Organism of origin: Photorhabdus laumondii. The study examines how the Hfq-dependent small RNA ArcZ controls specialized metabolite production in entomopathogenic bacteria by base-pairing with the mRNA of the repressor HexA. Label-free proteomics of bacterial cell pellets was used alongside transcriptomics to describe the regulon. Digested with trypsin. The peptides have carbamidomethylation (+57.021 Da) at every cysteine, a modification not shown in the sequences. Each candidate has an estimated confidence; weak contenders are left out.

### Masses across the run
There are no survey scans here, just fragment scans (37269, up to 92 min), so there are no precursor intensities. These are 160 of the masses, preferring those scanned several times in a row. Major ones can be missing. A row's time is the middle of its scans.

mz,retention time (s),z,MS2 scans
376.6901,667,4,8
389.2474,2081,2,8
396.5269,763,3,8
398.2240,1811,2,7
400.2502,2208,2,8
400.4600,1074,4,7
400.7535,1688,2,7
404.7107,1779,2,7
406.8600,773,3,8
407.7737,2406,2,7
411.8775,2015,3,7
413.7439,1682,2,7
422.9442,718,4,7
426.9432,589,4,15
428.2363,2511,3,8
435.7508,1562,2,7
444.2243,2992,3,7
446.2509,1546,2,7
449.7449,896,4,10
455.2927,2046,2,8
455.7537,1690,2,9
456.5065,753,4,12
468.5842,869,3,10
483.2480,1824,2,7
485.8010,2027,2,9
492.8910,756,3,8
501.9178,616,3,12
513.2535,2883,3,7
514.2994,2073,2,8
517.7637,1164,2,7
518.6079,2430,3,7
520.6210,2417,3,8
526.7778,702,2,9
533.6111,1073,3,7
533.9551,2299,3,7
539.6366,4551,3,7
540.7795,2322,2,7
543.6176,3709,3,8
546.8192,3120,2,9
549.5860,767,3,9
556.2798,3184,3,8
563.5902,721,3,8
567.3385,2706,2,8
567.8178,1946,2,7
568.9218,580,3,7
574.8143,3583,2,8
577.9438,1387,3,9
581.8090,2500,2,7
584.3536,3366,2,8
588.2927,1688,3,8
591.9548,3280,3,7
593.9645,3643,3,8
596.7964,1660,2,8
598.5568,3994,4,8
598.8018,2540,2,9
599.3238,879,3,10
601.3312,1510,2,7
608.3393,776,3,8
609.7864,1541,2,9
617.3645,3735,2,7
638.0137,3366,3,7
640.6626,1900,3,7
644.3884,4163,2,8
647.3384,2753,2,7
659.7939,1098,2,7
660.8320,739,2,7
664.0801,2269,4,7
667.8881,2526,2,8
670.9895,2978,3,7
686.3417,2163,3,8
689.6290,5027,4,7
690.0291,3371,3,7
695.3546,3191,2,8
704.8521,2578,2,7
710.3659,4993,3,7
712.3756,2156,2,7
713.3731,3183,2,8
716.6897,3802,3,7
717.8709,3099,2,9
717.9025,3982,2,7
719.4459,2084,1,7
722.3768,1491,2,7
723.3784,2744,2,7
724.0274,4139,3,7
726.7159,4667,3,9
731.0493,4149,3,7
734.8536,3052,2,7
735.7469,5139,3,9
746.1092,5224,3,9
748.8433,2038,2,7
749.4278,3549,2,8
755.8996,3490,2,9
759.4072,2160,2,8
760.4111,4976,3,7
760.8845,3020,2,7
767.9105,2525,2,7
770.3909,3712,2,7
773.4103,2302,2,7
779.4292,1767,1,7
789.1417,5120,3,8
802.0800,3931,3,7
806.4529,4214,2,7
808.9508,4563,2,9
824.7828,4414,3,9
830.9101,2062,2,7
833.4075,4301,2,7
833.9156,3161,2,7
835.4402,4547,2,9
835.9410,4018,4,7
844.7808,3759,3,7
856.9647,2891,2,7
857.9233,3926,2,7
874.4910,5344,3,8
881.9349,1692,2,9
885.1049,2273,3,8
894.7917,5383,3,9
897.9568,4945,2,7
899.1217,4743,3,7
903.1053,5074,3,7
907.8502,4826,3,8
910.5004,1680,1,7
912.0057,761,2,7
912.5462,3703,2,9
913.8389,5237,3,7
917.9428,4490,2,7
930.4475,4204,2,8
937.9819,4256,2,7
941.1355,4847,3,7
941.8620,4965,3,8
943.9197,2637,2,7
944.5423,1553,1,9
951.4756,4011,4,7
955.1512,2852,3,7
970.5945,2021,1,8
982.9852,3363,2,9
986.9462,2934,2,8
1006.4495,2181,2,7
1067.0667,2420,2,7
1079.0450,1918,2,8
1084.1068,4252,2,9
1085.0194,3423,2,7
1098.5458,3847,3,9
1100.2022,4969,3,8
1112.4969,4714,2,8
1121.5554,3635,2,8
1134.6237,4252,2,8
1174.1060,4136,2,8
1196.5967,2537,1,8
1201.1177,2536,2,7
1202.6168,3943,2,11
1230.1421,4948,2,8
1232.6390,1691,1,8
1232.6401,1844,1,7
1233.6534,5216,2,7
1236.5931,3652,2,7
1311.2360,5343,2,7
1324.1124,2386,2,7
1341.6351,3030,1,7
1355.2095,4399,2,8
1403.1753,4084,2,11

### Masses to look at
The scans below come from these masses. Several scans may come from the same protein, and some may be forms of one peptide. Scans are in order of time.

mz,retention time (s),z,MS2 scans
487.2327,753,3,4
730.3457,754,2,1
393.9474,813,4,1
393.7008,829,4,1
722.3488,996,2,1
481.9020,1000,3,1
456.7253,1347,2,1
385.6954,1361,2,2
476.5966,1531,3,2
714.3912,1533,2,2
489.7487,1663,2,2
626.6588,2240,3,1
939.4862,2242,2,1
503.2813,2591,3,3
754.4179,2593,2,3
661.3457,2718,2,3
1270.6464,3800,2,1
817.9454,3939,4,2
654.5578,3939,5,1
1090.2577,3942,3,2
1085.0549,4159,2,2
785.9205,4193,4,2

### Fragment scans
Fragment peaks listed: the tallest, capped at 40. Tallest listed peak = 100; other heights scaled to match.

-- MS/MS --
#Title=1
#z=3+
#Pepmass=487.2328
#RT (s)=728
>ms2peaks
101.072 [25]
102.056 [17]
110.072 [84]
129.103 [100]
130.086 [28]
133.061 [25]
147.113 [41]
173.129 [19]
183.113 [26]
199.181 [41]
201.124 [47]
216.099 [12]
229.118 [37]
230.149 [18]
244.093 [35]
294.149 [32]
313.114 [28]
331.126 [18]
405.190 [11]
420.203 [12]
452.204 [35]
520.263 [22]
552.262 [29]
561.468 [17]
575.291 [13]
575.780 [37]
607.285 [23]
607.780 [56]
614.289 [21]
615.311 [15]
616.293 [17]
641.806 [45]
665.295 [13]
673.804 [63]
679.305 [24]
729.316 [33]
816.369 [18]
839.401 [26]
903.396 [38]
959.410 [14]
Match: IDQSISHANAEM(+15.99)K
Certainty: 0.99
Annotated peaks: 129.103 -> y1-H2O | 110.072 -> imm(H) | 673.804 -> y12(2+) | 607.780 -> y11-NH3(2+) | 201.124 -> a2 | 641.806 -> y12-CH4SO(2+) | 147.113 -> y1 | 903.396 -> y8 | 229.118 -> b2 | 244.093 -> DQ internal | 452.204 -> y8(2+) | 294.149 -> y2 | 552.262 -> y10(2+) | 313.114 -> DQS-H2O internal | 130.086 -> y1-NH3 | 839.401 -> y8-CH4SO | 101.072 -> imm(Q) | 679.305 -> y6 | 607.285 -> y11-H2O(2+) | 520.263 -> y10-CH4SO(2+) | 816.369 -> y7 | 230.149 -> y2-CH4SO | 331.126 -> DQS internal | 616.293 -> y11(2+) | 102.056 -> imm(E) | 615.311 -> y6-CH4SO | 665.295 -> y12-NH3(2+) | 216.099 -> QS internal | 420.203 -> y8-CH4SO(2+)

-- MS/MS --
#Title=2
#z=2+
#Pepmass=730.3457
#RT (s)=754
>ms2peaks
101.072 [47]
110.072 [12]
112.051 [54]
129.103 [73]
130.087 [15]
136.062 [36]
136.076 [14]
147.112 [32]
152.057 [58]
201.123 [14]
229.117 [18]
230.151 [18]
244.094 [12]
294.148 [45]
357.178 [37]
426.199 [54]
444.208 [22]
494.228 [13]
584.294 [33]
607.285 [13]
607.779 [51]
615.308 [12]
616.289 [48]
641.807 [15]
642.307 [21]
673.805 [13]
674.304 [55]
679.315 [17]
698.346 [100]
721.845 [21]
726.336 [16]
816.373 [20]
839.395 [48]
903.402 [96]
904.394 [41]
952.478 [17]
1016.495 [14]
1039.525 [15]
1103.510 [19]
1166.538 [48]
The same neutral mass as scan 1, in a different charge state and at about the same time. Recurring here: that scan's b2, y1, y2, y6, y7, y8, y11(2+) and y12(2+).
Match: IDQSISHANAEM(+15.99)K
Certainty: 0.99
Annotated peaks: 698.346 -> precursor-CH4SO(2+) | 903.402 -> y8 | 129.103 -> y1-H2O | 426.199 -> b4-H2O | 607.779 -> y11-NH3(2+) | 839.395 -> y8-CH4SO | 1166.538 -> b11 | 616.289 -> y11(2+) | 101.072 -> imm(Q) | 294.148 -> y2 | 904.394 -> y8 iso1 | 357.178 -> b3 | 584.294 -> y11-CH4SO(2+) | 147.112 -> y1 | 444.208 -> b4 | 642.307 -> y12-CH4SO(2+) iso1 | 721.845 -> precursor-NH3(2+) | 816.373 -> y7 | 1103.510 -> y10 | 230.151 -> y2-CH4SO | 229.117 -> b2 | 952.478 -> y9-CH4SO | 679.315 -> y6 | 641.807 -> y12-CH4SO(2+) | 1039.525 -> y10-CH4SO | 130.087 -> y1-NH3 | 1016.495 -> y9 | 201.123 -> a2 | 607.285 -> y11-H2O(2+) | 494.228 -> y4 | 673.805 -> y12(2+) | 615.308 -> y6-CH4SO | 244.094 -> DQ internal | 110.072 -> imm(H)

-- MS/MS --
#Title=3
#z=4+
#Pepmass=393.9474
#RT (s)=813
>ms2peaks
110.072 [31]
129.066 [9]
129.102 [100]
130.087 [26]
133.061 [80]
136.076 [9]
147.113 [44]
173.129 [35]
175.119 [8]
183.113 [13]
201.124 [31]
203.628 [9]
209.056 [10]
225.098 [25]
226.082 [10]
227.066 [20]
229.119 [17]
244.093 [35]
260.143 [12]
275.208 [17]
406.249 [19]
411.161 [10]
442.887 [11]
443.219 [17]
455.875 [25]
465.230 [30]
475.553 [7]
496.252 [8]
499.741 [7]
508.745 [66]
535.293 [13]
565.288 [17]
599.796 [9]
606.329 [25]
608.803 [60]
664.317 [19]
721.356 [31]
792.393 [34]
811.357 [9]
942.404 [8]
Compared with scan 2, the neutral mass is about 113.08 Da heavier. The peaks in common include scan 2's b2 and y1. Shifted by that mass: scan 2's y6 to 792.393 (y7 here).
Match: IDQSISHAN(+0.98)AEMKK
Certainty: 0.99
Annotated peaks: 129.102 -> y1-H2O | 508.745 -> y9(2+) | 608.803 -> y11(2+) | 147.113 -> y1 | 244.093 -> DQ internal | 792.393 -> y7 | 110.072 -> imm(H) | 201.124 -> a2 | 721.356 -> y6 | 465.230 -> y8(2+) | 130.087 -> y1-NH3 | 225.098 -> SH internal | 606.329 -> y5 | 406.249 -> y3 | 664.317 -> y12-NH3(2+) | 565.288 -> y10(2+) | 229.119 -> b2 | 275.208 -> y2 | 535.293 -> y4 | 260.143 -> MK internal | 411.161 -> SHAN(+0.98) internal | 203.628 -> y3(2+) | 599.796 -> y11-H2O(2+) | 499.741 -> y9-H2O(2+)

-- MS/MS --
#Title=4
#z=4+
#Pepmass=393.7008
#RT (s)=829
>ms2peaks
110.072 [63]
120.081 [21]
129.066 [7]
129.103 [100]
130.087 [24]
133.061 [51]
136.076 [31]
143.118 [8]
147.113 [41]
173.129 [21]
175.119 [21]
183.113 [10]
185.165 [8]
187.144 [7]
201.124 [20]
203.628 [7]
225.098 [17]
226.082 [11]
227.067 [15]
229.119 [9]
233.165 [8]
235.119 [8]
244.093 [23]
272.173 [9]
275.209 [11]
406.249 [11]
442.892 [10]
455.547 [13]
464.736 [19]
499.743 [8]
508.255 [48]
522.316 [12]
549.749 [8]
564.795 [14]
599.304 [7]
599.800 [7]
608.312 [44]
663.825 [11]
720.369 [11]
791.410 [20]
Against scan 3, this peptide measures about 0.99 Da lighter. The peaks in common include that scan's b2, y1, y2, y3 and y3(2+). Moved by the same mass, divided by the ion's charge: scan 3's y6 to 720.369, y7 to 791.410, y8(2+) to 464.736, y9(2+) to 508.255, y10(2+) to 564.795.
Match: IDQSISHANAEMKK
Certainty: 0.99
Annotated peaks: 129.103 -> y1-H2O | 110.072 -> imm(H) | 508.255 -> y9(2+) | 608.312 -> y11(2+) | 147.113 -> y1 | 130.087 -> y1-NH3 | 244.093 -> DQ internal | 201.124 -> a2 | 791.410 -> y7 | 464.736 -> y8(2+) | 225.098 -> SH internal | 564.795 -> y10(2+) | 720.369 -> y6 | 406.249 -> y3 | 275.209 -> y2 | 663.825 -> y12-NH3(2+) | 229.119 -> b2 | 499.743 -> y9-NH3(2+) | 203.628 -> y3(2+) | 599.800 -> y11-NH3(2+) | 599.304 -> y11-H2O(2+)

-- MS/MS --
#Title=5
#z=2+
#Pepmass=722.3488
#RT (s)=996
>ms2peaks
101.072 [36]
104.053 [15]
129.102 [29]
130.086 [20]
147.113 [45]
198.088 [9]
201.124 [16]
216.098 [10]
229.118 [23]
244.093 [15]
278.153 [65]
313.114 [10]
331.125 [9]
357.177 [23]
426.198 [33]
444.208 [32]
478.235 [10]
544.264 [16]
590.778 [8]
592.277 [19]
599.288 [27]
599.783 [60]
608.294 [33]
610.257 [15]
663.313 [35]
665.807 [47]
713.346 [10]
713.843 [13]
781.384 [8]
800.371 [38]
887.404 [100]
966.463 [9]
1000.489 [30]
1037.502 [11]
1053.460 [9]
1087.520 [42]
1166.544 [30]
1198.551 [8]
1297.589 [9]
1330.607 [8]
Against scan 1, the neutral mass is about 15.99 Da lighter. The peaks in common include scan 1's b2 and y1. Shifted by that mass, divided by the ion's charge: scan 1's y2 to 278.153, y6 to 663.313, y7 to 800.371, y8 to 887.404, y10(2+) to 544.264.
Match: IDQSISHANAEMK
Certainty: 0.99
Annotated peaks: 887.404 -> y8 | 278.153 -> y2 | 599.783 -> y11-NH3(2+) | 665.807 -> y12(2+) | 147.113 -> y1 | 1087.520 -> y10 | 800.371 -> y7 | 101.072 -> imm(Q) | 663.313 -> y6 | 608.294 -> y11(2+) | 426.198 -> b4-H2O | 444.208 -> b4 | 1166.544 -> b11 | 1000.489 -> y9 | 129.102 -> y1-H2O | 599.288 -> y11-H2O(2+) | 357.177 -> b3 | 229.118 -> b2 | 130.086 -> y1-NH3 | 592.277 -> y5 | 544.264 -> y10(2+) | 201.124 -> a2 | 244.093 -> DQ internal | 104.053 -> imm(M) | 713.843 -> precursor-NH3(2+) | 1037.502 -> b10 | 313.114 -> DQS-H2O internal | 478.235 -> y4 | 713.346 -> precursor-H2O(2+) | 216.098 -> QS internal | 331.125 -> DQS internal | 198.088 -> QS-H2O internal | 1297.589 -> b12 | 966.463 -> b9 | 781.384 -> b7 | 1198.551 -> y11-NH3 | 1330.607 -> y12

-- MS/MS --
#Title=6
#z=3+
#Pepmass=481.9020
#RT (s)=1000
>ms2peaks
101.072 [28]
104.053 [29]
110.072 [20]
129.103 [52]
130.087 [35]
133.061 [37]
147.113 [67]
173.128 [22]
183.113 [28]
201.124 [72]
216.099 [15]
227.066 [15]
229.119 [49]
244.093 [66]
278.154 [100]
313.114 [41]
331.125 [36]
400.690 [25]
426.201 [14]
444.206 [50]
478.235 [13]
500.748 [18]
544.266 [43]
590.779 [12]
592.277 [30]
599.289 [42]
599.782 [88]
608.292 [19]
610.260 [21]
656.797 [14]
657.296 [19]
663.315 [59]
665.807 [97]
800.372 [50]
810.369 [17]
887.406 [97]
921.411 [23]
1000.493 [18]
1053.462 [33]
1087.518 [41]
The same neutral mass as scan 5, in a different charge state and at about the same time. Shared peaks include scan 5's y6, y7, y8, y9, y10, y10(2+), y11(2+) and y12(2+).
Match: IDQSISHANAEMK
Certainty: 0.99
Annotated peaks: 278.154 -> y2 | 665.807 -> y12(2+) | 887.406 -> y8 | 599.782 -> y11-NH3(2+) | 201.124 -> a2 | 147.113 -> y1 | 244.093 -> DQ internal | 663.315 -> y6 | 129.103 -> y1-H2O | 444.206 -> b4 | 800.372 -> y7 | 229.119 -> b2 | 544.266 -> y10(2+) | 599.289 -> y11-H2O(2+) | 313.114 -> DQS-H2O internal | 1087.518 -> y10 | 331.125 -> DQS internal | 130.087 -> y1-NH3 | 592.277 -> y5 | 104.053 -> imm(M) | 101.072 -> imm(Q) | 400.690 -> y7(2+) | 110.072 -> imm(H) | 657.296 -> y12-NH3(2+) | 608.292 -> y11(2+) | 500.748 -> y9(2+) | 1000.493 -> y9 | 216.099 -> QS internal | 656.797 -> y12-H2O(2+) | 426.201 -> b4-H2O | 478.235 -> y4

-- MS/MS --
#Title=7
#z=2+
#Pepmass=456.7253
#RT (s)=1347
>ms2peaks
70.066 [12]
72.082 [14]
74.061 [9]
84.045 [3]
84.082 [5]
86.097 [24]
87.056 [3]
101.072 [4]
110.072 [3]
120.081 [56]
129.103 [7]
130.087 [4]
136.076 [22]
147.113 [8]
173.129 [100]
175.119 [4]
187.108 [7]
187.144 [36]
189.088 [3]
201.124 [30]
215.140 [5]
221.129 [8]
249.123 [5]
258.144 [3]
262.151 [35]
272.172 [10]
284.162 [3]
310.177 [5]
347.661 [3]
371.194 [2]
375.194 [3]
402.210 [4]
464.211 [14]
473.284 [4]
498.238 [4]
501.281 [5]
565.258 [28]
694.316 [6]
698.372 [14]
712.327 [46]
Match: SLFTSDSR
Certainty: 0.99
Annotated peaks: 173.129 -> a2 | 120.081 -> imm(F) | 712.327 -> y6 | 262.151 -> y2 | 201.124 -> b2 | 565.258 -> y5 | 86.097 -> imm(L/I) | 464.211 -> y4 | 74.061 -> imm(T) | 221.129 -> FT-CO internal | 694.316 -> y6-H2O | 249.123 -> FT internal | 175.119 -> y1 | 189.088 -> TS internal | 347.661 -> y6-H2O(2+)

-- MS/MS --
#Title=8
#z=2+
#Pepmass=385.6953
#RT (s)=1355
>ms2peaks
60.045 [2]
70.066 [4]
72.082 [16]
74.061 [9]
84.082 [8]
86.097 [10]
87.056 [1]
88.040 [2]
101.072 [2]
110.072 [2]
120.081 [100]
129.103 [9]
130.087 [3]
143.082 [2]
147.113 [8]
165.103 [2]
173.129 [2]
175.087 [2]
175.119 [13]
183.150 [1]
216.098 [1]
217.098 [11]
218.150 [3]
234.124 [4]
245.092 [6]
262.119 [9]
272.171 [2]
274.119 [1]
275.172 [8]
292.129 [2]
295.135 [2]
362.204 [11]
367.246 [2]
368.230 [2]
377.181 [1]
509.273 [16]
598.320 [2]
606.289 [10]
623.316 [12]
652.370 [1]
Match: FNFSGAK
Certainty: 0.99
Annotated peaks: 120.081 -> imm(F) | 509.273 -> y5 | 623.316 -> y6 | 362.204 -> y4 | 262.119 -> b2 | 129.103 -> y1-H2O | 84.082 -> imm(K-NH3) | 147.113 -> y1 | 275.172 -> y3 | 245.092 -> b2-NH3 | 234.124 -> a2 | 130.087 -> y1-NH3 | 218.150 -> y2 | 60.045 -> imm(S) | 292.129 -> FSG internal | 377.181 -> precursor-NH3(2+) | 274.119 -> FSG-H2O internal | 87.056 -> imm(N) | 216.098 -> SGA internal

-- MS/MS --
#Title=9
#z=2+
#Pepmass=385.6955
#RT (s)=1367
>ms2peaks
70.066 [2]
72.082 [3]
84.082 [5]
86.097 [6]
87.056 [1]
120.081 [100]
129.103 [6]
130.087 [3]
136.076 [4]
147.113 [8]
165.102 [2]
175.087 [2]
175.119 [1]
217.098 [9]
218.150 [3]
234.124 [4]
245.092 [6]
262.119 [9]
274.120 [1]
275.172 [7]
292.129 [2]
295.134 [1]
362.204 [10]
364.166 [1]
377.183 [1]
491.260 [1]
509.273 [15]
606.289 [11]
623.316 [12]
Same precursor as scan 8 and at about the same time. The peaks in common include that scan's b2, y1, y2, y3, y4, y5 and y6.
Match: FNFSGAK
Certainty: 0.99
Annotated peaks: 120.081 -> imm(F) | 509.273 -> y5 | 623.316 -> y6 | 362.204 -> y4 | 262.119 -> b2 | 147.113 -> y1 | 275.172 -> y3 | 129.103 -> y1-H2O | 245.092 -> b2-NH3 | 84.082 -> imm(K-NH3) | 234.124 -> a2 | 218.150 -> y2 | 130.087 -> y1-NH3 | 292.129 -> FSG internal | 87.056 -> imm(N) | 274.120 -> FSG-H2O internal | 491.260 -> y5-H2O | 377.183 -> precursor-NH3(2+)

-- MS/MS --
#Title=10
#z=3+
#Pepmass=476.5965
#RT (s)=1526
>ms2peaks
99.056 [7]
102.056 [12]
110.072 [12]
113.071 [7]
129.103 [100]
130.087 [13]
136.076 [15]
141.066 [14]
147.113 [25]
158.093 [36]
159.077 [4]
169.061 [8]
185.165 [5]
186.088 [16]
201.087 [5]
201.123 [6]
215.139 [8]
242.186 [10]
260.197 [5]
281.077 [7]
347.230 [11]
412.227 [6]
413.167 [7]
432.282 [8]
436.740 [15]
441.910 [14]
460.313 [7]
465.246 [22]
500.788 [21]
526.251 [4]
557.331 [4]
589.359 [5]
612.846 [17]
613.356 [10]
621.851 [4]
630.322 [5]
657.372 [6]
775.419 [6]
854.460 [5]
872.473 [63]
Match: NAEIKPGEEISIK
Certainty: 0.99
Annotated peaks: 129.103 -> y1-H2O | 872.473 -> y8 | 158.093 -> a2 | 147.113 -> y1 | 500.788 -> y9(2+) | 612.846 -> y11-H2O(2+) | 186.088 -> b2 | 436.740 -> y8(2+) | 130.087 -> y1-NH3 | 102.056 -> imm(E) | 347.230 -> y3 | 613.356 -> y11-H2O(2+) iso1 | 242.186 -> y2-H2O | 169.061 -> b2-NH3 | 460.313 -> y4 | 413.167 -> PGEE internal | 657.372 -> y12(2+) | 201.123 -> IS internal | 775.419 -> y7 | 260.197 -> y2 | 201.087 -> AE internal | 589.359 -> y5 | 854.460 -> y8-H2O | 557.331 -> y10(2+) | 621.851 -> y11(2+) | 526.251 -> PGEEI internal

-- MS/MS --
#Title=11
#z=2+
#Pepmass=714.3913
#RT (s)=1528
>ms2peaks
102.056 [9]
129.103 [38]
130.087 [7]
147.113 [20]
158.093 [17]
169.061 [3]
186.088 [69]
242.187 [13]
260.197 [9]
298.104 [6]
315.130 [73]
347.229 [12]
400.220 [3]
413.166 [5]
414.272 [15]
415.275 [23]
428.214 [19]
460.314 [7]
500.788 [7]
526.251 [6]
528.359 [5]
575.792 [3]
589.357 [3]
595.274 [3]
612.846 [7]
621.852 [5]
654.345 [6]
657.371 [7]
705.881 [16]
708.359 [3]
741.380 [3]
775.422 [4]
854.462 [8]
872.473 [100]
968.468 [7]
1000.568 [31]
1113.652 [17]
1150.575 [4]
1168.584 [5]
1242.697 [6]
Same neutral mass as scan 10, at another charge and at about the same time. The peaks in common include that scan's y3, y4, y5, y7, y8, y9(2+), y11(2+) and y12(2+).
Match: NAEIKPGEEISIK
Certainty: 0.99
Annotated peaks: 872.473 -> y8 | 315.130 -> b3 | 186.088 -> b2 | 129.103 -> y1-H2O | 1000.568 -> y9 | 147.113 -> y1 | 428.214 -> b4 | 1113.652 -> y10 | 158.093 -> a2 | 705.881 -> precursor-NH3(2+) | 242.187 -> y2-H2O | 347.229 -> y3 | 102.056 -> imm(E) | 260.197 -> y2 | 854.462 -> y8-H2O | 500.788 -> y9(2+) | 460.314 -> y4 | 130.087 -> y1-NH3 | 612.846 -> y11-H2O(2+) | 968.468 -> b9 | 657.371 -> y12(2+) | 298.104 -> b3-NH3 | 1242.697 -> y11 | 526.251 -> PGEEI internal | 413.166 -> PGEE internal | 1168.584 -> b11 | 621.852 -> y11(2+) | 775.422 -> y7 | 1150.575 -> b11-H2O | 169.061 -> b2-NH3 | 400.220 -> a4 | 575.792 -> b11-H2O(2+) | 589.357 -> y5

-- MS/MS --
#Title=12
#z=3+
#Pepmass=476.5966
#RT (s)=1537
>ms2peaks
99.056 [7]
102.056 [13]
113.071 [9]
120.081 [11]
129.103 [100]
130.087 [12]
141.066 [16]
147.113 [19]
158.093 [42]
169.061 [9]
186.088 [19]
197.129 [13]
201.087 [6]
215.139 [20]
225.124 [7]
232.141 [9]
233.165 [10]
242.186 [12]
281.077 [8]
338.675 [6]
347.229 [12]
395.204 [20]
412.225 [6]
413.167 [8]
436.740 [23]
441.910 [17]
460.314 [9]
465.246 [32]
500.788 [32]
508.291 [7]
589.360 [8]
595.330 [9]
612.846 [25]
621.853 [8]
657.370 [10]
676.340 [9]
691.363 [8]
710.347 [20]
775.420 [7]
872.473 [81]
Same neutral mass as scan 11, at another charge and at about the same time. Recurring here: scan 11's y3, y4, y5, y7, y8, y9(2+), y11(2+) and y12(2+).
Match: NAEIKPGEEISIK
Certainty: 0.99
Annotated peaks: 129.103 -> y1-H2O | 872.473 -> y8 | 158.093 -> a2 | 500.788 -> y9(2+) | 612.846 -> y11-H2O(2+) | 436.740 -> y8(2+) | 186.088 -> b2 | 147.113 -> y1 | 102.056 -> imm(E) | 130.087 -> y1-NH3 | 242.186 -> y2-H2O | 347.229 -> y3 | 657.370 -> y12(2+) | 460.314 -> y4 | 169.061 -> b2-NH3 | 621.853 -> y11(2+) | 589.360 -> y5 | 413.167 -> PGEE internal | 775.420 -> y7 | 201.087 -> AE internal | 412.225 -> KPGE internal

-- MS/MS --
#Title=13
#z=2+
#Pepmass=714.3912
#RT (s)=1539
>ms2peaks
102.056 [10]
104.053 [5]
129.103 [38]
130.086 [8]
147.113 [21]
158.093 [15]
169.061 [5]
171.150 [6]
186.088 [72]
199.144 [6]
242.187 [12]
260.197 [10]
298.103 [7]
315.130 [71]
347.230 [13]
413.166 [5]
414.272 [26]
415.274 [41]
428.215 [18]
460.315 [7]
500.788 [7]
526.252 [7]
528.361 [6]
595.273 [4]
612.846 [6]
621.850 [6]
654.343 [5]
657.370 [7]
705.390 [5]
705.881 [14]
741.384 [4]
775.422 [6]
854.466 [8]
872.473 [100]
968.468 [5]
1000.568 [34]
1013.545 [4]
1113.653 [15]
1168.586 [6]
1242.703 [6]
The same neutral mass as scan 12, in a different charge state and at about the same time. The peaks in common include that scan's y1, y3, y4, y7, y8, y9(2+), y11(2+) and y12(2+).
Match: NAEIKPGEEISIK
Certainty: 0.99
Annotated peaks: 872.473 -> y8 | 186.088 -> b2 | 315.130 -> b3 | 129.103 -> y1-H2O | 1000.568 -> y9 | 147.113 -> y1 | 428.215 -> b4 | 158.093 -> a2 | 1113.653 -> y10 | 705.881 -> precursor-NH3(2+) | 347.230 -> y3 | 242.187 -> y2-H2O | 102.056 -> imm(E) | 260.197 -> y2 | 130.086 -> y1-NH3 | 854.466 -> y8-H2O | 460.315 -> y4 | 500.788 -> y9(2+) | 657.370 -> y12(2+) | 526.252 -> PGEEI internal | 298.103 -> b3-NH3 | 1168.586 -> b11 | 612.846 -> y11-H2O(2+) | 621.850 -> y11(2+) | 775.422 -> y7 | 1242.703 -> y11 | 413.166 -> PGEE internal | 968.468 -> b9 | 169.061 -> b2-NH3 | 705.390 -> precursor-H2O(2+)

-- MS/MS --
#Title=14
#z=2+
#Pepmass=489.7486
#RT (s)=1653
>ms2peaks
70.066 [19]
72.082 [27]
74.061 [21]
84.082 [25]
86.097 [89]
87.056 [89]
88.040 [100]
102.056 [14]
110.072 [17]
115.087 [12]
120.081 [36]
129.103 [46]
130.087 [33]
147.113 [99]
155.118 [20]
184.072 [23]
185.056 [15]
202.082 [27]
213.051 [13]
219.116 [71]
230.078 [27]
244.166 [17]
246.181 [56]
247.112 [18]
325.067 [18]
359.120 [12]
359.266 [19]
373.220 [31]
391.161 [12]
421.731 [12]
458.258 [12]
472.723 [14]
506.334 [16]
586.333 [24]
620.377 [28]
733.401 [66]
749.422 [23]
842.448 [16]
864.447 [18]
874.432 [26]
Match: NDENFLVK
Certainty: 0.99
Annotated peaks: 88.040 -> imm(D) | 147.113 -> y1 | 86.097 -> imm(L/I) | 87.056 -> a1 | 246.181 -> y2 | 129.103 -> y1-H2O | 120.081 -> imm(F) | 130.087 -> y1-NH3 | 620.377 -> y5 | 230.078 -> b2 | 202.082 -> a2 | 72.082 -> imm(V) | 84.082 -> imm(K-NH3) | 749.422 -> y6 | 359.266 -> y3 | 864.447 -> y7 | 506.334 -> y4 | 102.056 -> imm(E) | 213.051 -> b2-NH3 | 391.161 -> ENF internal | 359.120 -> b3

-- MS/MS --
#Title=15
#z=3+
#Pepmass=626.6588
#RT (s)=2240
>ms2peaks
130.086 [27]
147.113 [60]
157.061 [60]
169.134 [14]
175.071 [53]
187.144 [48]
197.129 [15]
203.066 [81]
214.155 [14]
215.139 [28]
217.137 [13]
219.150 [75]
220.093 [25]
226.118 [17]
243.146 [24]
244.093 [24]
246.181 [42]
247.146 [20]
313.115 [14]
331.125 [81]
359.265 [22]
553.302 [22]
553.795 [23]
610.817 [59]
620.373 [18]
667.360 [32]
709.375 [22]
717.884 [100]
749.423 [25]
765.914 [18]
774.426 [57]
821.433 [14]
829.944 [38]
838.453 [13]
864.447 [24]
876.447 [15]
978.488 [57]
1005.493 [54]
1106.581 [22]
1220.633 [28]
Against scan 14, this peptide measures about 899.47 Da heavier. Shared peaks include that scan's y1, y2, y3, y5, y6 and y7.
Match: SDQLTINKNDENFLVK
Certainty: 0.99
Annotated peaks: 717.884 -> y12(2+) | 203.066 -> b2 | 331.125 -> b3 | 147.113 -> y1 | 610.817 -> y10(2+) | 774.426 -> y13(2+) | 978.488 -> y8 | 175.071 -> a2 | 187.144 -> LT-CO internal | 246.181 -> y2 | 829.944 -> y14-NH3(2+) | 667.360 -> y11(2+) | 1220.633 -> y10 | 215.139 -> LT internal | 130.086 -> y1-NH3 | 749.423 -> y6 | 244.093 -> DQ internal | 243.146 -> NK internal | 864.447 -> y7 | 553.795 -> y9(2+) | 709.375 -> y12-NH3(2+) | 359.265 -> y3 | 1106.581 -> y9 | 620.373 -> y5 | 765.914 -> y13-NH3(2+) | 197.129 -> LT-H2O internal | 313.115 -> b3-H2O | 838.453 -> y14(2+)

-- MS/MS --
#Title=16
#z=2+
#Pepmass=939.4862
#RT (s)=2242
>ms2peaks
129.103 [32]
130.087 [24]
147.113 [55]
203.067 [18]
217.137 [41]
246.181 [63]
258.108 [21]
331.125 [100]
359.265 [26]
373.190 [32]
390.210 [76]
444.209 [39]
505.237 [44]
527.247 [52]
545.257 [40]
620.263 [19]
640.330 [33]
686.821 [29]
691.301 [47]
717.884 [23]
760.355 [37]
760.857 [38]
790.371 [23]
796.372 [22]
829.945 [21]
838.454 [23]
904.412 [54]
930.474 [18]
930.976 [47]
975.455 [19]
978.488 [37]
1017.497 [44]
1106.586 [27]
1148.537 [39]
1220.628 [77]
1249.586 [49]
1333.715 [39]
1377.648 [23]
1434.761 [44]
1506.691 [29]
Same neutral mass as scan 15, at another charge and at about the same time. The peaks in common include that scan's y1, y2, y3, y8, y9, y10, y12(2+) and y14(2+).
Match: SDQLTINKNDENFLVK
Certainty: 0.99
Annotated peaks: 331.125 -> b3 | 1220.628 -> y10 | 246.181 -> y2 | 147.113 -> y1 | 527.247 -> b5-H2O | 930.976 -> precursor-NH3(2+) | 1434.761 -> y12 | 545.257 -> b5 | 444.209 -> b4 | 1333.715 -> y11 | 760.857 -> b13(2+) iso1 | 978.488 -> y8 | 760.355 -> b13(2+) | 640.330 -> b6-H2O | 129.103 -> y1-H2O | 686.821 -> b12(2+) | 1106.586 -> y9 | 359.265 -> y3 | 130.087 -> y1-NH3 | 838.454 -> y14(2+) | 717.884 -> y12(2+) | 829.945 -> y14-NH3(2+) | 203.067 -> b2 | 930.474 -> precursor-H2O(2+)

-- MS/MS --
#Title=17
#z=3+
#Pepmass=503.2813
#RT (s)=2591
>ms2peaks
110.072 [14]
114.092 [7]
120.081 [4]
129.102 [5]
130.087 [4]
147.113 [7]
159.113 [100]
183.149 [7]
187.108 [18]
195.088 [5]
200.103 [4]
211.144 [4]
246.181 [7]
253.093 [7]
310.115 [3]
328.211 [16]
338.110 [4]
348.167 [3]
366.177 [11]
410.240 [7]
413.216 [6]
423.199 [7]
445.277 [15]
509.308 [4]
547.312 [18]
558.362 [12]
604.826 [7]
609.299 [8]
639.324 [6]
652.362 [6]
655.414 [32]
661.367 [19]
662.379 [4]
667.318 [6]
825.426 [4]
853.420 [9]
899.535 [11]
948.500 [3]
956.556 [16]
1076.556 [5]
Match: SVIDHGPFPLAQVK
Certainty: 0.99
Annotated peaks: 159.113 -> a2 | 655.414 -> y6 | 661.367 -> y12(2+) | 547.312 -> y10(2+) | 187.108 -> b2 | 328.211 -> y6(2+) | 956.556 -> y9 | 445.277 -> y4 | 110.072 -> imm(H) | 558.362 -> y5 | 366.177 -> IDH internal | 899.535 -> y8 | 853.420 -> b8 | 609.299 -> b6 | 147.113 -> y1 | 246.181 -> y2 | 183.149 -> PL-CO internal | 604.826 -> y11(2+) | 253.093 -> DH internal | 410.240 -> PLAQ internal | 423.199 -> IDHG internal | 652.362 -> y12-H2O(2+) | 129.102 -> y1-H2O | 195.088 -> HG internal | 200.103 -> AQ internal | 825.426 -> a8 | 509.308 -> PLAQV internal | 120.081 -> imm(F) | 211.144 -> PL internal | 130.087 -> y1-NH3 | 310.115 -> DHG internal

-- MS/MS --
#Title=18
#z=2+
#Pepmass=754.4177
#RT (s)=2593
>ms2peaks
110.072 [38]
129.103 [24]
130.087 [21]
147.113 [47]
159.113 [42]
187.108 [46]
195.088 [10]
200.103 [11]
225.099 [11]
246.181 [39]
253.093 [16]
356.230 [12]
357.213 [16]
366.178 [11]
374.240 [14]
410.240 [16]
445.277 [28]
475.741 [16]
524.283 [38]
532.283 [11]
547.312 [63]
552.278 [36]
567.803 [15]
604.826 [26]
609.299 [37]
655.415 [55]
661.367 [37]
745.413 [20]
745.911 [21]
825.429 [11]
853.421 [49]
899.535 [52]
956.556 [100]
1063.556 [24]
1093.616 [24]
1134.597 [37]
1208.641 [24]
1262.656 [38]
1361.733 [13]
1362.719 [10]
The same neutral mass as scan 17, in a different charge state and at about the same time. Recurring here: that scan's y2, y4, y6, y8, y9, y10(2+), y11(2+) and y12(2+).
Match: SVIDHGPFPLAQVK
Certainty: 0.99
Annotated peaks: 956.556 -> y9 | 547.312 -> y10(2+) | 655.415 -> y6 | 899.535 -> y8 | 853.421 -> b8 | 147.113 -> y1 | 187.108 -> b2 | 159.113 -> a2 | 246.181 -> y2 | 524.283 -> a5 | 110.072 -> imm(H) | 1262.656 -> b12 | 661.367 -> y12(2+) | 1134.597 -> b11 | 609.299 -> b6 | 552.278 -> b5 | 445.277 -> y4 | 604.826 -> y11(2+) | 1063.556 -> b10 | 1208.641 -> y11 | 129.103 -> y1-H2O | 1093.616 -> y10 | 745.911 -> precursor-NH3(2+) | 130.087 -> y1-NH3 | 745.413 -> precursor-H2O(2+) | 253.093 -> DH internal | 410.240 -> PLAQ internal | 475.741 -> b9(2+) | 357.213 -> y3-NH3 | 567.803 -> b11(2+) | 374.240 -> y3 | 1361.733 -> b13 | 356.230 -> y3-H2O | 225.099 -> DH-CO internal | 366.178 -> IDH internal | 532.283 -> b10(2+) | 200.103 -> AQ internal | 825.429 -> a8 | 1362.719 -> b13 iso1 | 195.088 -> HG internal

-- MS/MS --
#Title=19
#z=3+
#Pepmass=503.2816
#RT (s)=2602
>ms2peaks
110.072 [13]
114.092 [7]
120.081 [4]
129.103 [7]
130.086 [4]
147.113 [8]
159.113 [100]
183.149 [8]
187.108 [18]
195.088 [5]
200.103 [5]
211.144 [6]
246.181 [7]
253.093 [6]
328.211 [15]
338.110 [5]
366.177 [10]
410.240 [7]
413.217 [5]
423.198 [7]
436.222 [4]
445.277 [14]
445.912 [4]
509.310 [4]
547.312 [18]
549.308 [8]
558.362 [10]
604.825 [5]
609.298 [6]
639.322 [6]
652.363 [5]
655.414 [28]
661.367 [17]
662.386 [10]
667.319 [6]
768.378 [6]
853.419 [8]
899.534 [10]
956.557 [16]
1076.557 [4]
Same precursor as scan 17 and at about the same time. Recurring here: scan 17's y5, y6, y6(2+), y8, y9, y10(2+), y11(2+) and y12(2+).
Match: SVIDHGPFPLAQVK
Certainty: 0.99
Annotated peaks: 159.113 -> a2 | 655.414 -> y6 | 187.108 -> b2 | 547.312 -> y10(2+) | 661.367 -> y12(2+) | 956.557 -> y9 | 328.211 -> y6(2+) | 445.277 -> y4 | 110.072 -> imm(H) | 899.534 -> y8 | 366.177 -> IDH internal | 558.362 -> y5 | 183.149 -> PL-CO internal | 147.113 -> y1 | 853.419 -> b8 | 410.240 -> PLAQ internal | 423.198 -> IDHG internal | 129.103 -> y1-H2O | 246.181 -> y2 | 253.093 -> DH internal | 609.298 -> b6 | 211.144 -> PL internal | 652.363 -> y12-H2O(2+) | 200.103 -> AQ internal | 604.825 -> y11(2+) | 195.088 -> HG internal | 130.086 -> y1-NH3 | 120.081 -> imm(F) | 509.310 -> PLAQV internal

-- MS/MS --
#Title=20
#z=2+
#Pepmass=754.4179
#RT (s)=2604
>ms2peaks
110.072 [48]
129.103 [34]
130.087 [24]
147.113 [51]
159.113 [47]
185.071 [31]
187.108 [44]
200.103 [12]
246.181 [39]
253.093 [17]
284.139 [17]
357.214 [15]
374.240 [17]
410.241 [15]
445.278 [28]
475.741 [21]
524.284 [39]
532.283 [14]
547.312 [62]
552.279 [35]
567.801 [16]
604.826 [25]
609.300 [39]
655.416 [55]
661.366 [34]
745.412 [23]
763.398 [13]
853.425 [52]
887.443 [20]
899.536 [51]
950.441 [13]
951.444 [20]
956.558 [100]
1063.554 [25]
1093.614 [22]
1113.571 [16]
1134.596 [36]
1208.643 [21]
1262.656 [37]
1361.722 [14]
Same precursor as scan 18 and at about the same time. The peaks in common include scan 18's y6, y8, y9, y10, y10(2+), y11, y11(2+) and y12(2+).
Match: SVIDHGPFPLAQVK
Certainty: 0.99
Annotated peaks: 956.558 -> y9 | 547.312 -> y10(2+) | 655.416 -> y6 | 853.425 -> b8 | 899.536 -> y8 | 147.113 -> y1 | 110.072 -> imm(H) | 159.113 -> a2 | 187.108 -> b2 | 609.300 -> b6 | 246.181 -> y2 | 524.284 -> a5 | 1262.656 -> b12 | 1134.596 -> b11 | 552.279 -> b5 | 129.103 -> y1-H2O | 661.366 -> y12(2+) | 445.278 -> y4 | 604.826 -> y11(2+) | 1063.554 -> b10 | 130.087 -> y1-NH3 | 745.412 -> precursor-H2O(2+) | 1093.614 -> y10 | 1208.643 -> y11 | 475.741 -> b9(2+) | 253.093 -> DH internal | 374.240 -> y3 | 567.801 -> b11(2+) | 410.241 -> PLAQ internal | 357.214 -> y3-NH3 | 532.283 -> b10(2+) | 1361.722 -> b13 | 200.103 -> AQ internal

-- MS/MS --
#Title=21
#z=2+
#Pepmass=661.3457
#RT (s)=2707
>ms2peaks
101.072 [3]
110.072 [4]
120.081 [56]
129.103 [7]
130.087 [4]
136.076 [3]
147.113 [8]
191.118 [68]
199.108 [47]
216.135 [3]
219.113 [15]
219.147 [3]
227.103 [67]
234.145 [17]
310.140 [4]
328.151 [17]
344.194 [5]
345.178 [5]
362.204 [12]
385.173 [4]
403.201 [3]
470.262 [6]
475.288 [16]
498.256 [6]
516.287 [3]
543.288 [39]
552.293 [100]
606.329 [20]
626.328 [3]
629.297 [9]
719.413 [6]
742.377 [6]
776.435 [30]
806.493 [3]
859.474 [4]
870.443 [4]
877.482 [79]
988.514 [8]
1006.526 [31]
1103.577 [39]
Match: AFPETGLMLQSK
Certainty: 0.99
Annotated peaks: 552.293 -> y10(2+) | 877.482 -> y8 | 191.118 -> a2 | 227.103 -> PE internal | 120.081 -> imm(F) | 199.108 -> PE-CO internal | 543.288 -> y10-H2O(2+) | 1103.577 -> y10 | 1006.526 -> y9 | 776.435 -> y7 | 606.329 -> y5 | 328.151 -> PET internal | 234.145 -> y2 | 475.288 -> y4 | 219.113 -> b2 | 362.204 -> y3 | 629.297 -> PETGLM internal | 988.514 -> y9-H2O | 147.113 -> y1 | 129.103 -> y1-H2O | 498.256 -> PETGL internal | 719.413 -> y6 | 345.178 -> y3-NH3 | 344.194 -> y3-H2O | 310.140 -> PET-H2O internal | 859.474 -> y8-H2O | 130.087 -> y1-NH3 | 385.173 -> PETG internal | 216.135 -> y2-H2O | 101.072 -> imm(Q) | 403.201 -> TGLM internal

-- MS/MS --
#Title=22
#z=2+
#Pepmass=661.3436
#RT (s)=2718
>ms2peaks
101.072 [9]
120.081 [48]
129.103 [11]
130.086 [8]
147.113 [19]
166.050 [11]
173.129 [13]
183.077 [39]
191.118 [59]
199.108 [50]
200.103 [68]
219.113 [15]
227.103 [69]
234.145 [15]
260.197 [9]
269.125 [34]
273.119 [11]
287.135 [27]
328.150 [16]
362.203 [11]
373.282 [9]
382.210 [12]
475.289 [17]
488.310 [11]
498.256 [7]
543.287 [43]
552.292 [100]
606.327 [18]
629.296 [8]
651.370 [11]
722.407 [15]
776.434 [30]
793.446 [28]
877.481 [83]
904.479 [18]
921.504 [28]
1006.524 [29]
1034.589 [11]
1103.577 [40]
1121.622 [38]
The same precursor as scan 21 and at about the same time. The peaks in common include scan 21's y3, y4, y5, y7, y8, y9, y10 and y10(2+).
Match: AFPETGLMLQSK
Certainty: 0.99
Annotated peaks: 552.292 -> y10(2+) | 877.481 -> y8 | 227.103 -> PE internal | 191.118 -> a2 | 199.108 -> PE-CO internal | 120.081 -> imm(F) | 543.287 -> y10-H2O(2+) | 1103.577 -> y10 | 776.434 -> y7 | 1006.524 -> y9 | 147.113 -> y1 | 606.327 -> y5 | 475.289 -> y4 | 328.150 -> PET internal | 234.145 -> y2 | 219.113 -> b2 | 362.203 -> y3 | 129.103 -> y1-H2O | 101.072 -> imm(Q) | 130.086 -> y1-NH3 | 629.296 -> PETGLM internal | 498.256 -> PETGL internal

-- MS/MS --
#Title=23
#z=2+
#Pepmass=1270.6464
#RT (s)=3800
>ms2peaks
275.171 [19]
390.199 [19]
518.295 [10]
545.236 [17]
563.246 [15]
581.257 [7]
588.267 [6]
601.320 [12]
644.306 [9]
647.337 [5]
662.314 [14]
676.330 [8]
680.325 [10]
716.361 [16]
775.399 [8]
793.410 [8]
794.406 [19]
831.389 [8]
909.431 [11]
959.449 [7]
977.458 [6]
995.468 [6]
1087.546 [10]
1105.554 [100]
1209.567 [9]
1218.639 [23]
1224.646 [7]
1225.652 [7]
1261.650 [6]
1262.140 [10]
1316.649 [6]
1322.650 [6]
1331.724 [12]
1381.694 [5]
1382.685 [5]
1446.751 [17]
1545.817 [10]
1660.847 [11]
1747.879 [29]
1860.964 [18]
Match: VSYSGSVISDVDIIPVDFEKN(+0.98)GAK
Certainty: 0.98
Annotated peaks: 1105.554 -> y10 | 1747.879 -> y16 | 1218.639 -> y11 | 390.199 -> y4 | 794.406 -> y7 | 275.171 -> y3 | 1860.964 -> y17 | 1446.751 -> y13 | 716.361 -> PVDFEK internal | 563.246 -> b6-H2O | 662.314 -> b7-H2O | 1331.724 -> y12 | 909.431 -> y8 | 1660.847 -> y15 | 1262.140 -> precursor-NH3(2+) | 1545.817 -> y14 | 518.295 -> y5 | 680.325 -> b7 | 1087.546 -> y10-H2O | 1209.567 -> b12 | 775.399 -> b8-H2O | 793.410 -> b8 | 581.257 -> b6 | 995.468 -> b10 | 977.458 -> b10-H2O | 588.267 -> PVDFE internal | 1322.650 -> b13 | 1261.650 -> precursor-H2O(2+) | 647.337 -> y6

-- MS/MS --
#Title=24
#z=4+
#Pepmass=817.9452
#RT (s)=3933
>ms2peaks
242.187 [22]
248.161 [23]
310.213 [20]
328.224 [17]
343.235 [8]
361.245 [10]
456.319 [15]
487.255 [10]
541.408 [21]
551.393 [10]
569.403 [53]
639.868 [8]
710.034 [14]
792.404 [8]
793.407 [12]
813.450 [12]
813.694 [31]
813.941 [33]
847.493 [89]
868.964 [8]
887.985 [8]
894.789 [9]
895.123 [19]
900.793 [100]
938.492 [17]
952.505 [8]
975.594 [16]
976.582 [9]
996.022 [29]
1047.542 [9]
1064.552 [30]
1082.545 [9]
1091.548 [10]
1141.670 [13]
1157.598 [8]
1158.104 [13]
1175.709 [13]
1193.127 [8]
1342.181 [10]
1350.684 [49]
Match: KLTLIPSMASVHSELENNESLKPLFEITK
Certainty: 0.99
Annotated peaks: 900.793 -> y24(3+) | 847.493 -> y7 | 569.403 -> b5 | 1350.684 -> y24(2+) | 813.941 -> precursor-NH3(4+) iso1 | 813.694 -> precursor-NH3(4+) | 1064.552 -> y18(2+) | 996.022 -> y17(2+) | 248.161 -> y2 | 242.187 -> b2 | 541.408 -> a5 | 310.213 -> LTL-H2O internal | 938.492 -> y25(3+) | 328.224 -> LTL internal | 975.594 -> y8 | 456.319 -> b4 | 710.034 -> y18(3+) | 1175.709 -> y10 | 1141.670 -> b11 | 1158.104 -> y20(2+) iso1 | 551.393 -> b5-H2O | 1342.181 -> y24-NH3(2+) | 361.245 -> y3 | 487.255 -> PLFE internal | 976.582 -> y8 iso1 | 1082.545 -> b20-NH3(2+) | 1047.542 -> b19(2+) | 1193.127 -> y21(2+) | 952.505 -> y16(2+) | 1157.598 -> y20(2+) | 343.235 -> b3 | 868.964 -> b16(2+) | 887.985 -> y15(2+) | 639.868 -> b12(2+)

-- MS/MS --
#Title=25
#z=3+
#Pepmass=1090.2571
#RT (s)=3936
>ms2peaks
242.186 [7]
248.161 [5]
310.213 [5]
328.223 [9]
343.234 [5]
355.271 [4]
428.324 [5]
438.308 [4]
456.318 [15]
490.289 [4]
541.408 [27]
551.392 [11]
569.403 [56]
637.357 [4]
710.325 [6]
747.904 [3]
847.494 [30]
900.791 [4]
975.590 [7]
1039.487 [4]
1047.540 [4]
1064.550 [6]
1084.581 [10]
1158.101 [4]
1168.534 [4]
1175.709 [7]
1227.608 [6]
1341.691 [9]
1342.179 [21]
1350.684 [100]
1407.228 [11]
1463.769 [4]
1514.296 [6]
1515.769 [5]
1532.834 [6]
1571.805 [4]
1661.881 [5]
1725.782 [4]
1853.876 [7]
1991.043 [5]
The same neutral mass as scan 24, in a different charge state and at about the same time. Shared peaks include scan 24's b5, b19(2+), y2, y7, y8, y10, y18(2+) and y24(2+).
Match: KLTLIPSMASVHSELENNESLKPLFEITK
Certainty: 0.99
Annotated peaks: 1350.684 -> y24(2+) | 569.403 -> b5 | 847.494 -> y7 | 541.408 -> a5 | 1342.179 -> y24-NH3(2+) | 456.318 -> b4 | 551.392 -> b5-H2O | 1407.228 -> y25(2+) | 1084.581 -> precursor-NH3(3+) | 1341.691 -> y24-H2O(2+) | 328.223 -> LTL internal | 975.590 -> y8 | 242.186 -> b2 | 1175.709 -> y10 | 1514.296 -> y27(2+) | 1532.834 -> y13 | 1064.550 -> y18(2+) | 343.234 -> b3 | 248.161 -> y2 | 310.213 -> LTL-H2O internal | 428.324 -> a4 | 1991.043 -> y17 | 1661.881 -> y14 | 1463.769 -> y26(2+) | 490.289 -> y4 | 637.357 -> y5 | 1047.540 -> b19(2+) | 438.308 -> b4-H2O | 747.904 -> b14(2+)

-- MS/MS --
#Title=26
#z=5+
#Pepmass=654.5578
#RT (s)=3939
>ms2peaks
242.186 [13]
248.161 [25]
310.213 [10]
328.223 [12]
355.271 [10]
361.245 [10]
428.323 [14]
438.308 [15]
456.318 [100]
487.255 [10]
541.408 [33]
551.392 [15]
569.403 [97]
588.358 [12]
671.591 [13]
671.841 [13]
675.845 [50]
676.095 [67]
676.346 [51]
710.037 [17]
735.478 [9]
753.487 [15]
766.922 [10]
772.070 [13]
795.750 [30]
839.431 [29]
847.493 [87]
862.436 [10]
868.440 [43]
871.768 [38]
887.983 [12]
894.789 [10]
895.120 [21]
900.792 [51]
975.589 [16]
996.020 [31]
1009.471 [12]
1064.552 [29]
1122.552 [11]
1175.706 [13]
The same neutral mass as scan 24, at another charge and at about the same time. The peaks in common include scan 24's y7, y8, y10, y15(2+), y17(2+), y18(2+), y18(3+) and y24(3+).
Match: KLTLIPSMASVHSELENNESLKPLFEITK
Certainty: 0.99
Annotated peaks: 456.318 -> b4 | 569.403 -> b5 | 847.493 -> y7 | 900.792 -> y24(3+) | 868.440 -> y23(3+) | 541.408 -> a5 | 996.020 -> y17(2+) | 795.750 -> y21(3+) | 1064.552 -> y18(2+) | 839.431 -> y22(3+) | 248.161 -> y2 | 710.037 -> y18(3+) | 975.589 -> y8 | 438.308 -> b4-H2O | 551.392 -> b5-H2O | 753.487 -> b7 | 428.323 -> a4 | 1175.706 -> y10 | 242.186 -> b2 | 772.070 -> y20(3+) | 588.358 -> y10(2+) | 328.223 -> LTL internal | 887.983 -> y15(2+) | 487.255 -> PLFE internal | 310.213 -> LTL-H2O internal | 766.922 -> y13(2+) | 361.245 -> y3 | 735.478 -> b7-H2O

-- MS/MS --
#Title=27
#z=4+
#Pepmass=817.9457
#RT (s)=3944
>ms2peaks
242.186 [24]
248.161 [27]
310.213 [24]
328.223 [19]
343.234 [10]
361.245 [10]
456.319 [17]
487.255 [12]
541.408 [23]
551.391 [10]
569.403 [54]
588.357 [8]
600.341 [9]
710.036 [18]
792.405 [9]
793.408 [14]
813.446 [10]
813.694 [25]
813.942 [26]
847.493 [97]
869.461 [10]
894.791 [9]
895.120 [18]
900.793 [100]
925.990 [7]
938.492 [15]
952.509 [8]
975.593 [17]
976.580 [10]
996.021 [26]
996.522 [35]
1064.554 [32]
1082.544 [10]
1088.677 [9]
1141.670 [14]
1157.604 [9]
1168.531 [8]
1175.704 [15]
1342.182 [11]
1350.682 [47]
Same neutral mass as scan 26, in a different charge state and at about the same time. Shared peaks include that scan's y7, y8, y10, y10(2+), y17(2+), y18(2+), y18(3+) and y24(3+).
Match: KLTLIPSMASVHSELENNESLKPLFEITK
Certainty: 0.99
Annotated peaks: 900.793 -> y24(3+) | 847.493 -> y7 | 569.403 -> b5 | 1350.682 -> y24(2+) | 996.522 -> y17(2+) iso1 | 1064.554 -> y18(2+) | 248.161 -> y2 | 996.021 -> y17(2+) | 813.942 -> precursor-NH3(4+) iso1 | 813.694 -> precursor-NH3(4+) | 310.213 -> LTL-H2O internal | 242.186 -> b2 | 541.408 -> a5 | 328.223 -> LTL internal | 710.036 -> y18(3+) | 456.319 -> b4 | 975.593 -> y8 | 938.492 -> y25(3+) | 1175.704 -> y10 | 1141.670 -> b11 | 487.255 -> PLFE internal | 1342.182 -> y24-NH3(2+) | 361.245 -> y3 | 813.446 -> precursor-H2O(4+) | 551.391 -> b5-H2O | 343.234 -> b3 | 1082.544 -> b20-NH3(2+) | 600.341 -> PLFEI internal | 1088.677 -> y9 | 1157.604 -> y20(2+) | 952.509 -> y16(2+) | 588.357 -> y10(2+) | 925.990 -> b17(2+)

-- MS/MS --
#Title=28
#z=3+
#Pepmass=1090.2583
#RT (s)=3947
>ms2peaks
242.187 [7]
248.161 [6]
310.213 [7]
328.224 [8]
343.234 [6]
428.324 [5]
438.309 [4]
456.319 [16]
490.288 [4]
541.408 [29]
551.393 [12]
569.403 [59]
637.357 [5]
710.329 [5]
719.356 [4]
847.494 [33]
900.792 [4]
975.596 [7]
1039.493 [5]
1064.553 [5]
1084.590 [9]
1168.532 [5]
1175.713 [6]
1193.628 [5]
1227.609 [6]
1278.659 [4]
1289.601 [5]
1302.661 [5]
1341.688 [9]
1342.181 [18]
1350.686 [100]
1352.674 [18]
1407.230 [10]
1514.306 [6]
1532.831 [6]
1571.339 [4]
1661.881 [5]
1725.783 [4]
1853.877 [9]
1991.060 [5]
Same neutral mass as scan 26, at another charge and at about the same time. The peaks in common include that scan's b2, b4, b5, y2, y7, y8, y10 and y18(2+).
Match: KLTLIPSMASVHSELENNESLKPLFEITK
Certainty: 0.99
Annotated peaks: 1350.686 -> y24(2+) | 569.403 -> b5 | 847.494 -> y7 | 541.408 -> a5 | 1342.181 -> y24-NH3(2+) | 456.319 -> b4 | 551.393 -> b5-H2O | 1407.230 -> y25(2+) | 1341.688 -> y24-H2O(2+) | 1084.590 -> precursor-NH3(3+) | 328.224 -> LTL internal | 242.187 -> b2 | 975.596 -> y8 | 310.213 -> LTL-H2O internal | 1175.713 -> y10 | 1514.306 -> y27(2+) | 1532.831 -> y13 | 248.161 -> y2 | 343.234 -> b3 | 428.324 -> a4 | 1064.553 -> y18(2+) | 637.357 -> y5 | 1661.881 -> y14 | 438.309 -> b4-H2O | 490.288 -> y4

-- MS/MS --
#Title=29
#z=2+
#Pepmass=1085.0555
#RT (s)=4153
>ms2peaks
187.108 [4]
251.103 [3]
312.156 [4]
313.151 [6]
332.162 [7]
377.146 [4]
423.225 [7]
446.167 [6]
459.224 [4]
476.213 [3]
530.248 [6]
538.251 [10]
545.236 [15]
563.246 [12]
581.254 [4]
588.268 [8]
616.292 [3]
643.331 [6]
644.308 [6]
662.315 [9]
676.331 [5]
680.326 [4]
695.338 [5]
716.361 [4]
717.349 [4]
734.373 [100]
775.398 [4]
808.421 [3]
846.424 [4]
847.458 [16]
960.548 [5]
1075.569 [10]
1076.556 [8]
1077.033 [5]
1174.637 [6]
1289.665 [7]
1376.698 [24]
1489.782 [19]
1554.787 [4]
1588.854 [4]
Against scan 23, the neutral mass is about 371.18 Da lighter. Shared peaks include that scan's b6 and b7. Moved by the same mass: scan 23's y7 to 423.225 (y3 here), y8 to 538.251 (y4 here), y10 to 734.373 (y6 here), y11 to 847.458 (y7 here), y12 to 960.548 (y8 here).
Match: VSYSGSVISDVDIIPVDFEK
Certainty: 0.99
Annotated peaks: 734.373 -> y6 | 1376.698 -> y12 | 1489.782 -> y13 | 847.458 -> y7 | 563.246 -> b6-H2O | 1075.569 -> y9 | 538.251 -> y4 | 662.315 -> b7-H2O | 1076.556 -> y9 iso1 | 588.268 -> PVDFE internal | 332.162 -> b3-H2O | 1289.665 -> y11 | 423.225 -> y3 | 1174.637 -> y10 | 960.548 -> y8 | 716.361 -> y6-H2O | 680.326 -> b7 | 581.254 -> b6 | 312.156 -> PVD internal | 717.349 -> y6-NH3 | 1588.854 -> y14 | 187.108 -> b2 | 775.398 -> b8-H2O | 459.224 -> PVDF internal | 476.213 -> b5-H2O | 251.103 -> SY internal
Likely interfering peptide: MVTFHTNFGDIVINTFADK, 2+, precursor 1085.54. Ions: 616.292 -> b5 | 695.338 -> y6 | 808.421 -> y7 | 1554.787 -> y14

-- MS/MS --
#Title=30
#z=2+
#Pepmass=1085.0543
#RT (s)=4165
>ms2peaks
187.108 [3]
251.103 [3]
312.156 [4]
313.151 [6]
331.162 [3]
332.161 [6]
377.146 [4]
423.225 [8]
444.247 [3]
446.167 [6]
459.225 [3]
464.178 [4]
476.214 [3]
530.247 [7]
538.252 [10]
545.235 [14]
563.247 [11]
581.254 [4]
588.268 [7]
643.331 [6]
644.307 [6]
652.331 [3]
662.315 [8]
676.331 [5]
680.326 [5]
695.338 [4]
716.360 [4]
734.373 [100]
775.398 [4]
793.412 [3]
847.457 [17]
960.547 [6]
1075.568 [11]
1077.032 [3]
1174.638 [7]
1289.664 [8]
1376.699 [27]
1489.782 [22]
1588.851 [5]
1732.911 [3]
The same precursor as scan 29 and at about the same time. The peaks in common include that scan's y7, y8, y9, y10, y11, y12, y13 and y14.
Match: VSYSGSVISDVDIIPVDFEK
Certainty: 0.99
Annotated peaks: 734.373 -> y6 | 1376.699 -> y12 | 1489.782 -> y13 | 847.457 -> y7 | 563.247 -> b6-H2O | 1075.568 -> y9 | 538.252 -> y4 | 662.315 -> b7-H2O | 1289.664 -> y11 | 423.225 -> y3 | 588.268 -> PVDFE internal | 1174.638 -> y10 | 960.547 -> y8 | 332.161 -> b3-H2O | 680.326 -> b7 | 1588.851 -> y14 | 716.360 -> y6-H2O | 581.254 -> b6 | 312.156 -> PVD internal | 775.398 -> b8-H2O | 793.412 -> b8 | 1732.911 -> y16 | 187.108 -> b2 | 459.225 -> PVDF internal | 331.162 -> SGSV internal | 476.214 -> b5-H2O | 652.331 -> a7 | 251.103 -> SY internal

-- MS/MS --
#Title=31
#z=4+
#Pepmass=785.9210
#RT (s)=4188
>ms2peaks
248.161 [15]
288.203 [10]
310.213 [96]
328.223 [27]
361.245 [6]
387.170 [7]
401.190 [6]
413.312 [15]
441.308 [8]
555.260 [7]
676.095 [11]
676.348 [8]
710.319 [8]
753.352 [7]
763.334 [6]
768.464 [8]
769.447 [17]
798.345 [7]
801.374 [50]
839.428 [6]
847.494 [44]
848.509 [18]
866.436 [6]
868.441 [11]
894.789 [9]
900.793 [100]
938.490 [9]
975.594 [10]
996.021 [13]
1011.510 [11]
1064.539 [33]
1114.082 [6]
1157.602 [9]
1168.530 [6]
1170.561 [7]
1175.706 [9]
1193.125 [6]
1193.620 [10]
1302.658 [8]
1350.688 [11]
Relative to scan 25, this peptide measures about 128.09 Da lighter. Recurring here: scan 25's y2, y7, y8, y10 and y24(2+). Moved by the same mass: scan 25's b4 to 328.223 (b3 here), b5 to 441.308 (b4 here).
Match: LTLIPSMASVHSELENNESLKPLFEITK
Certainty: 0.99
Annotated peaks: 900.793 -> y24(3+) | 310.213 -> b3-H2O | 847.494 -> y7 | 328.223 -> b3 | 848.509 -> y7 iso1 | 413.312 -> a4 | 248.161 -> y2 | 996.021 -> y17(2+) | 1350.688 -> y24(2+) | 868.441 -> y23(3+) | 975.594 -> y8 | 1193.620 -> y21(2+) iso1 | 1157.602 -> y20(2+) | 938.490 -> y25(3+) | 1175.706 -> y10 | 441.308 -> b4 | 387.170 -> PSMA internal | 1193.125 -> y21(2+) | 1114.082 -> y19(2+) | 361.245 -> y3 | 839.428 -> y22(3+)

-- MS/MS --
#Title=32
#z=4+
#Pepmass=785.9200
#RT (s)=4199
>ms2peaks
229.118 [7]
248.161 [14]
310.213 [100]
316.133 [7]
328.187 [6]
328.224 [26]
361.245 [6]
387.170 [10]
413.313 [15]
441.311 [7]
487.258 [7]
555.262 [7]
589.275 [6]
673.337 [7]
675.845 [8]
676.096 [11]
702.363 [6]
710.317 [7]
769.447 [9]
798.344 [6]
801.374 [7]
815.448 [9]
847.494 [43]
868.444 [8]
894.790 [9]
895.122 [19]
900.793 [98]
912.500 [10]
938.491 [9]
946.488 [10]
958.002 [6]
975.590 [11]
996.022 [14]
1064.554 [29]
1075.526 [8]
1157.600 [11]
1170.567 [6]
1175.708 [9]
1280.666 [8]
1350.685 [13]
The same precursor as scan 31 and at about the same time. Recurring here: that scan's y8, y10, y17(2+), y20(2+), y23(3+), y24(2+), y24(3+) and y25(3+).
Match: LTLIPSMASVHSELENNESLKPLFEITK
Certainty: 0.90
Annotated peaks: 310.213 -> b3-H2O | 900.793 -> y24(3+) | 847.494 -> y7 | 1064.554 -> y18(2+) | 328.224 -> b3 | 413.313 -> a4 | 248.161 -> y2 | 996.022 -> y17(2+) | 1350.685 -> y24(2+) | 975.590 -> y8 | 1157.600 -> y20(2+) | 387.170 -> PSMA internal | 938.491 -> y25(3+) | 1175.708 -> y10 | 868.444 -> y23(3+) | 316.133 -> PSM internal | 441.311 -> b4 | 487.258 -> PLFE internal | 361.245 -> y3

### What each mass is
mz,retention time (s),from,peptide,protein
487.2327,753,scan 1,IDQSISHANAEM(+15.99)K,DUF945 family protein (A0A6L9JGS7)
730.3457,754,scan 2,IDQSISHANAEM(+15.99)K,DUF945 family protein (A0A6L9JGS7)
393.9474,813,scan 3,IDQSISHAN(+0.98)AEMKK,DUF945 family protein (A0A6L9JGS7)
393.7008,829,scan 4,IDQSISHANAEMKK,DUF945 family protein (A0A6L9JGS7)
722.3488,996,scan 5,IDQSISHANAEMK,DUF945 family protein (A0A6L9JGS7)
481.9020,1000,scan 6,IDQSISHANAEMK,DUF945 family protein (A0A6L9JGS7)
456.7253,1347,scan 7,SLFTSDSR,DUF945 family protein (A0A6L9JGS7)
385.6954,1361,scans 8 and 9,FNFSGAK,DUF945 family protein (A0A6L9JGS7)
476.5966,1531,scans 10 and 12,NAEIKPGEEISIK,DUF945 family protein (A0A6L9JGS7)
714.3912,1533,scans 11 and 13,NAEIKPGEEISIK,DUF945 family protein (A0A6L9JGS7)
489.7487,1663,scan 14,NDENFLVK,DUF945 family protein (A0A6L9JGS7)
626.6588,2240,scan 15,SDQLTINKNDENFLVK,DUF945 family protein (A0A6L9JGS7)
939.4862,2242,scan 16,SDQLTINKNDENFLVK,DUF945 family protein (A0A6L9JGS7)
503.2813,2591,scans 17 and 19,SVIDHGPFPLAQVK,DUF945 family protein (A0A6L9JGS7)
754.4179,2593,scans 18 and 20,SVIDHGPFPLAQVK,DUF945 family protein (A0A6L9JGS7)
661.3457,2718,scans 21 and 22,AFPETGLMLQSK,DUF945 family protein (A0A6L9JGS7)
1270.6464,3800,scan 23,VSYSGSVISDVDIIPVDFEKN(+0.98)GAK,DUF945 family protein (A0A6L9JGS7)
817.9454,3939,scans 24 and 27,KLTLIPSMASVHSELENNESLKPLFEITK,DUF945 family protein (A0A6L9JGS7)
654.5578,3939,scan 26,KLTLIPSMASVHSELENNESLKPLFEITK,DUF945 family protein (A0A6L9JGS7)
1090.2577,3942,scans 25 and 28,KLTLIPSMASVHSELENNESLKPLFEITK,DUF945 family protein (A0A6L9JGS7)
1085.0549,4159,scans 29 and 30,VSYSGSVISDVDIIPVDFEK,DUF945 family protein (A0A6L9JGS7)
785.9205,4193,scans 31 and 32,LTLIPSMASVHSELENNESLKPLFEITK,DUF945 family protein (A0A6L9JGS7)

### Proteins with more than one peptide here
- Scans 1, 2, 3, 4, 5, 6, 7, 8, 9, 10, 11, 12, 13, 14, 15, 16, 17, 18, 19, 20, 21, 22, 23, 24, 25, 26, 27, 28, 29, 30, 31 and 32: 13 peptides of DUF945 family protein (GPY51_03915, A0A6L9JGS7). These scans cover residues 33-58, 81-136, 139-177 and 195-210 of its 515 residues.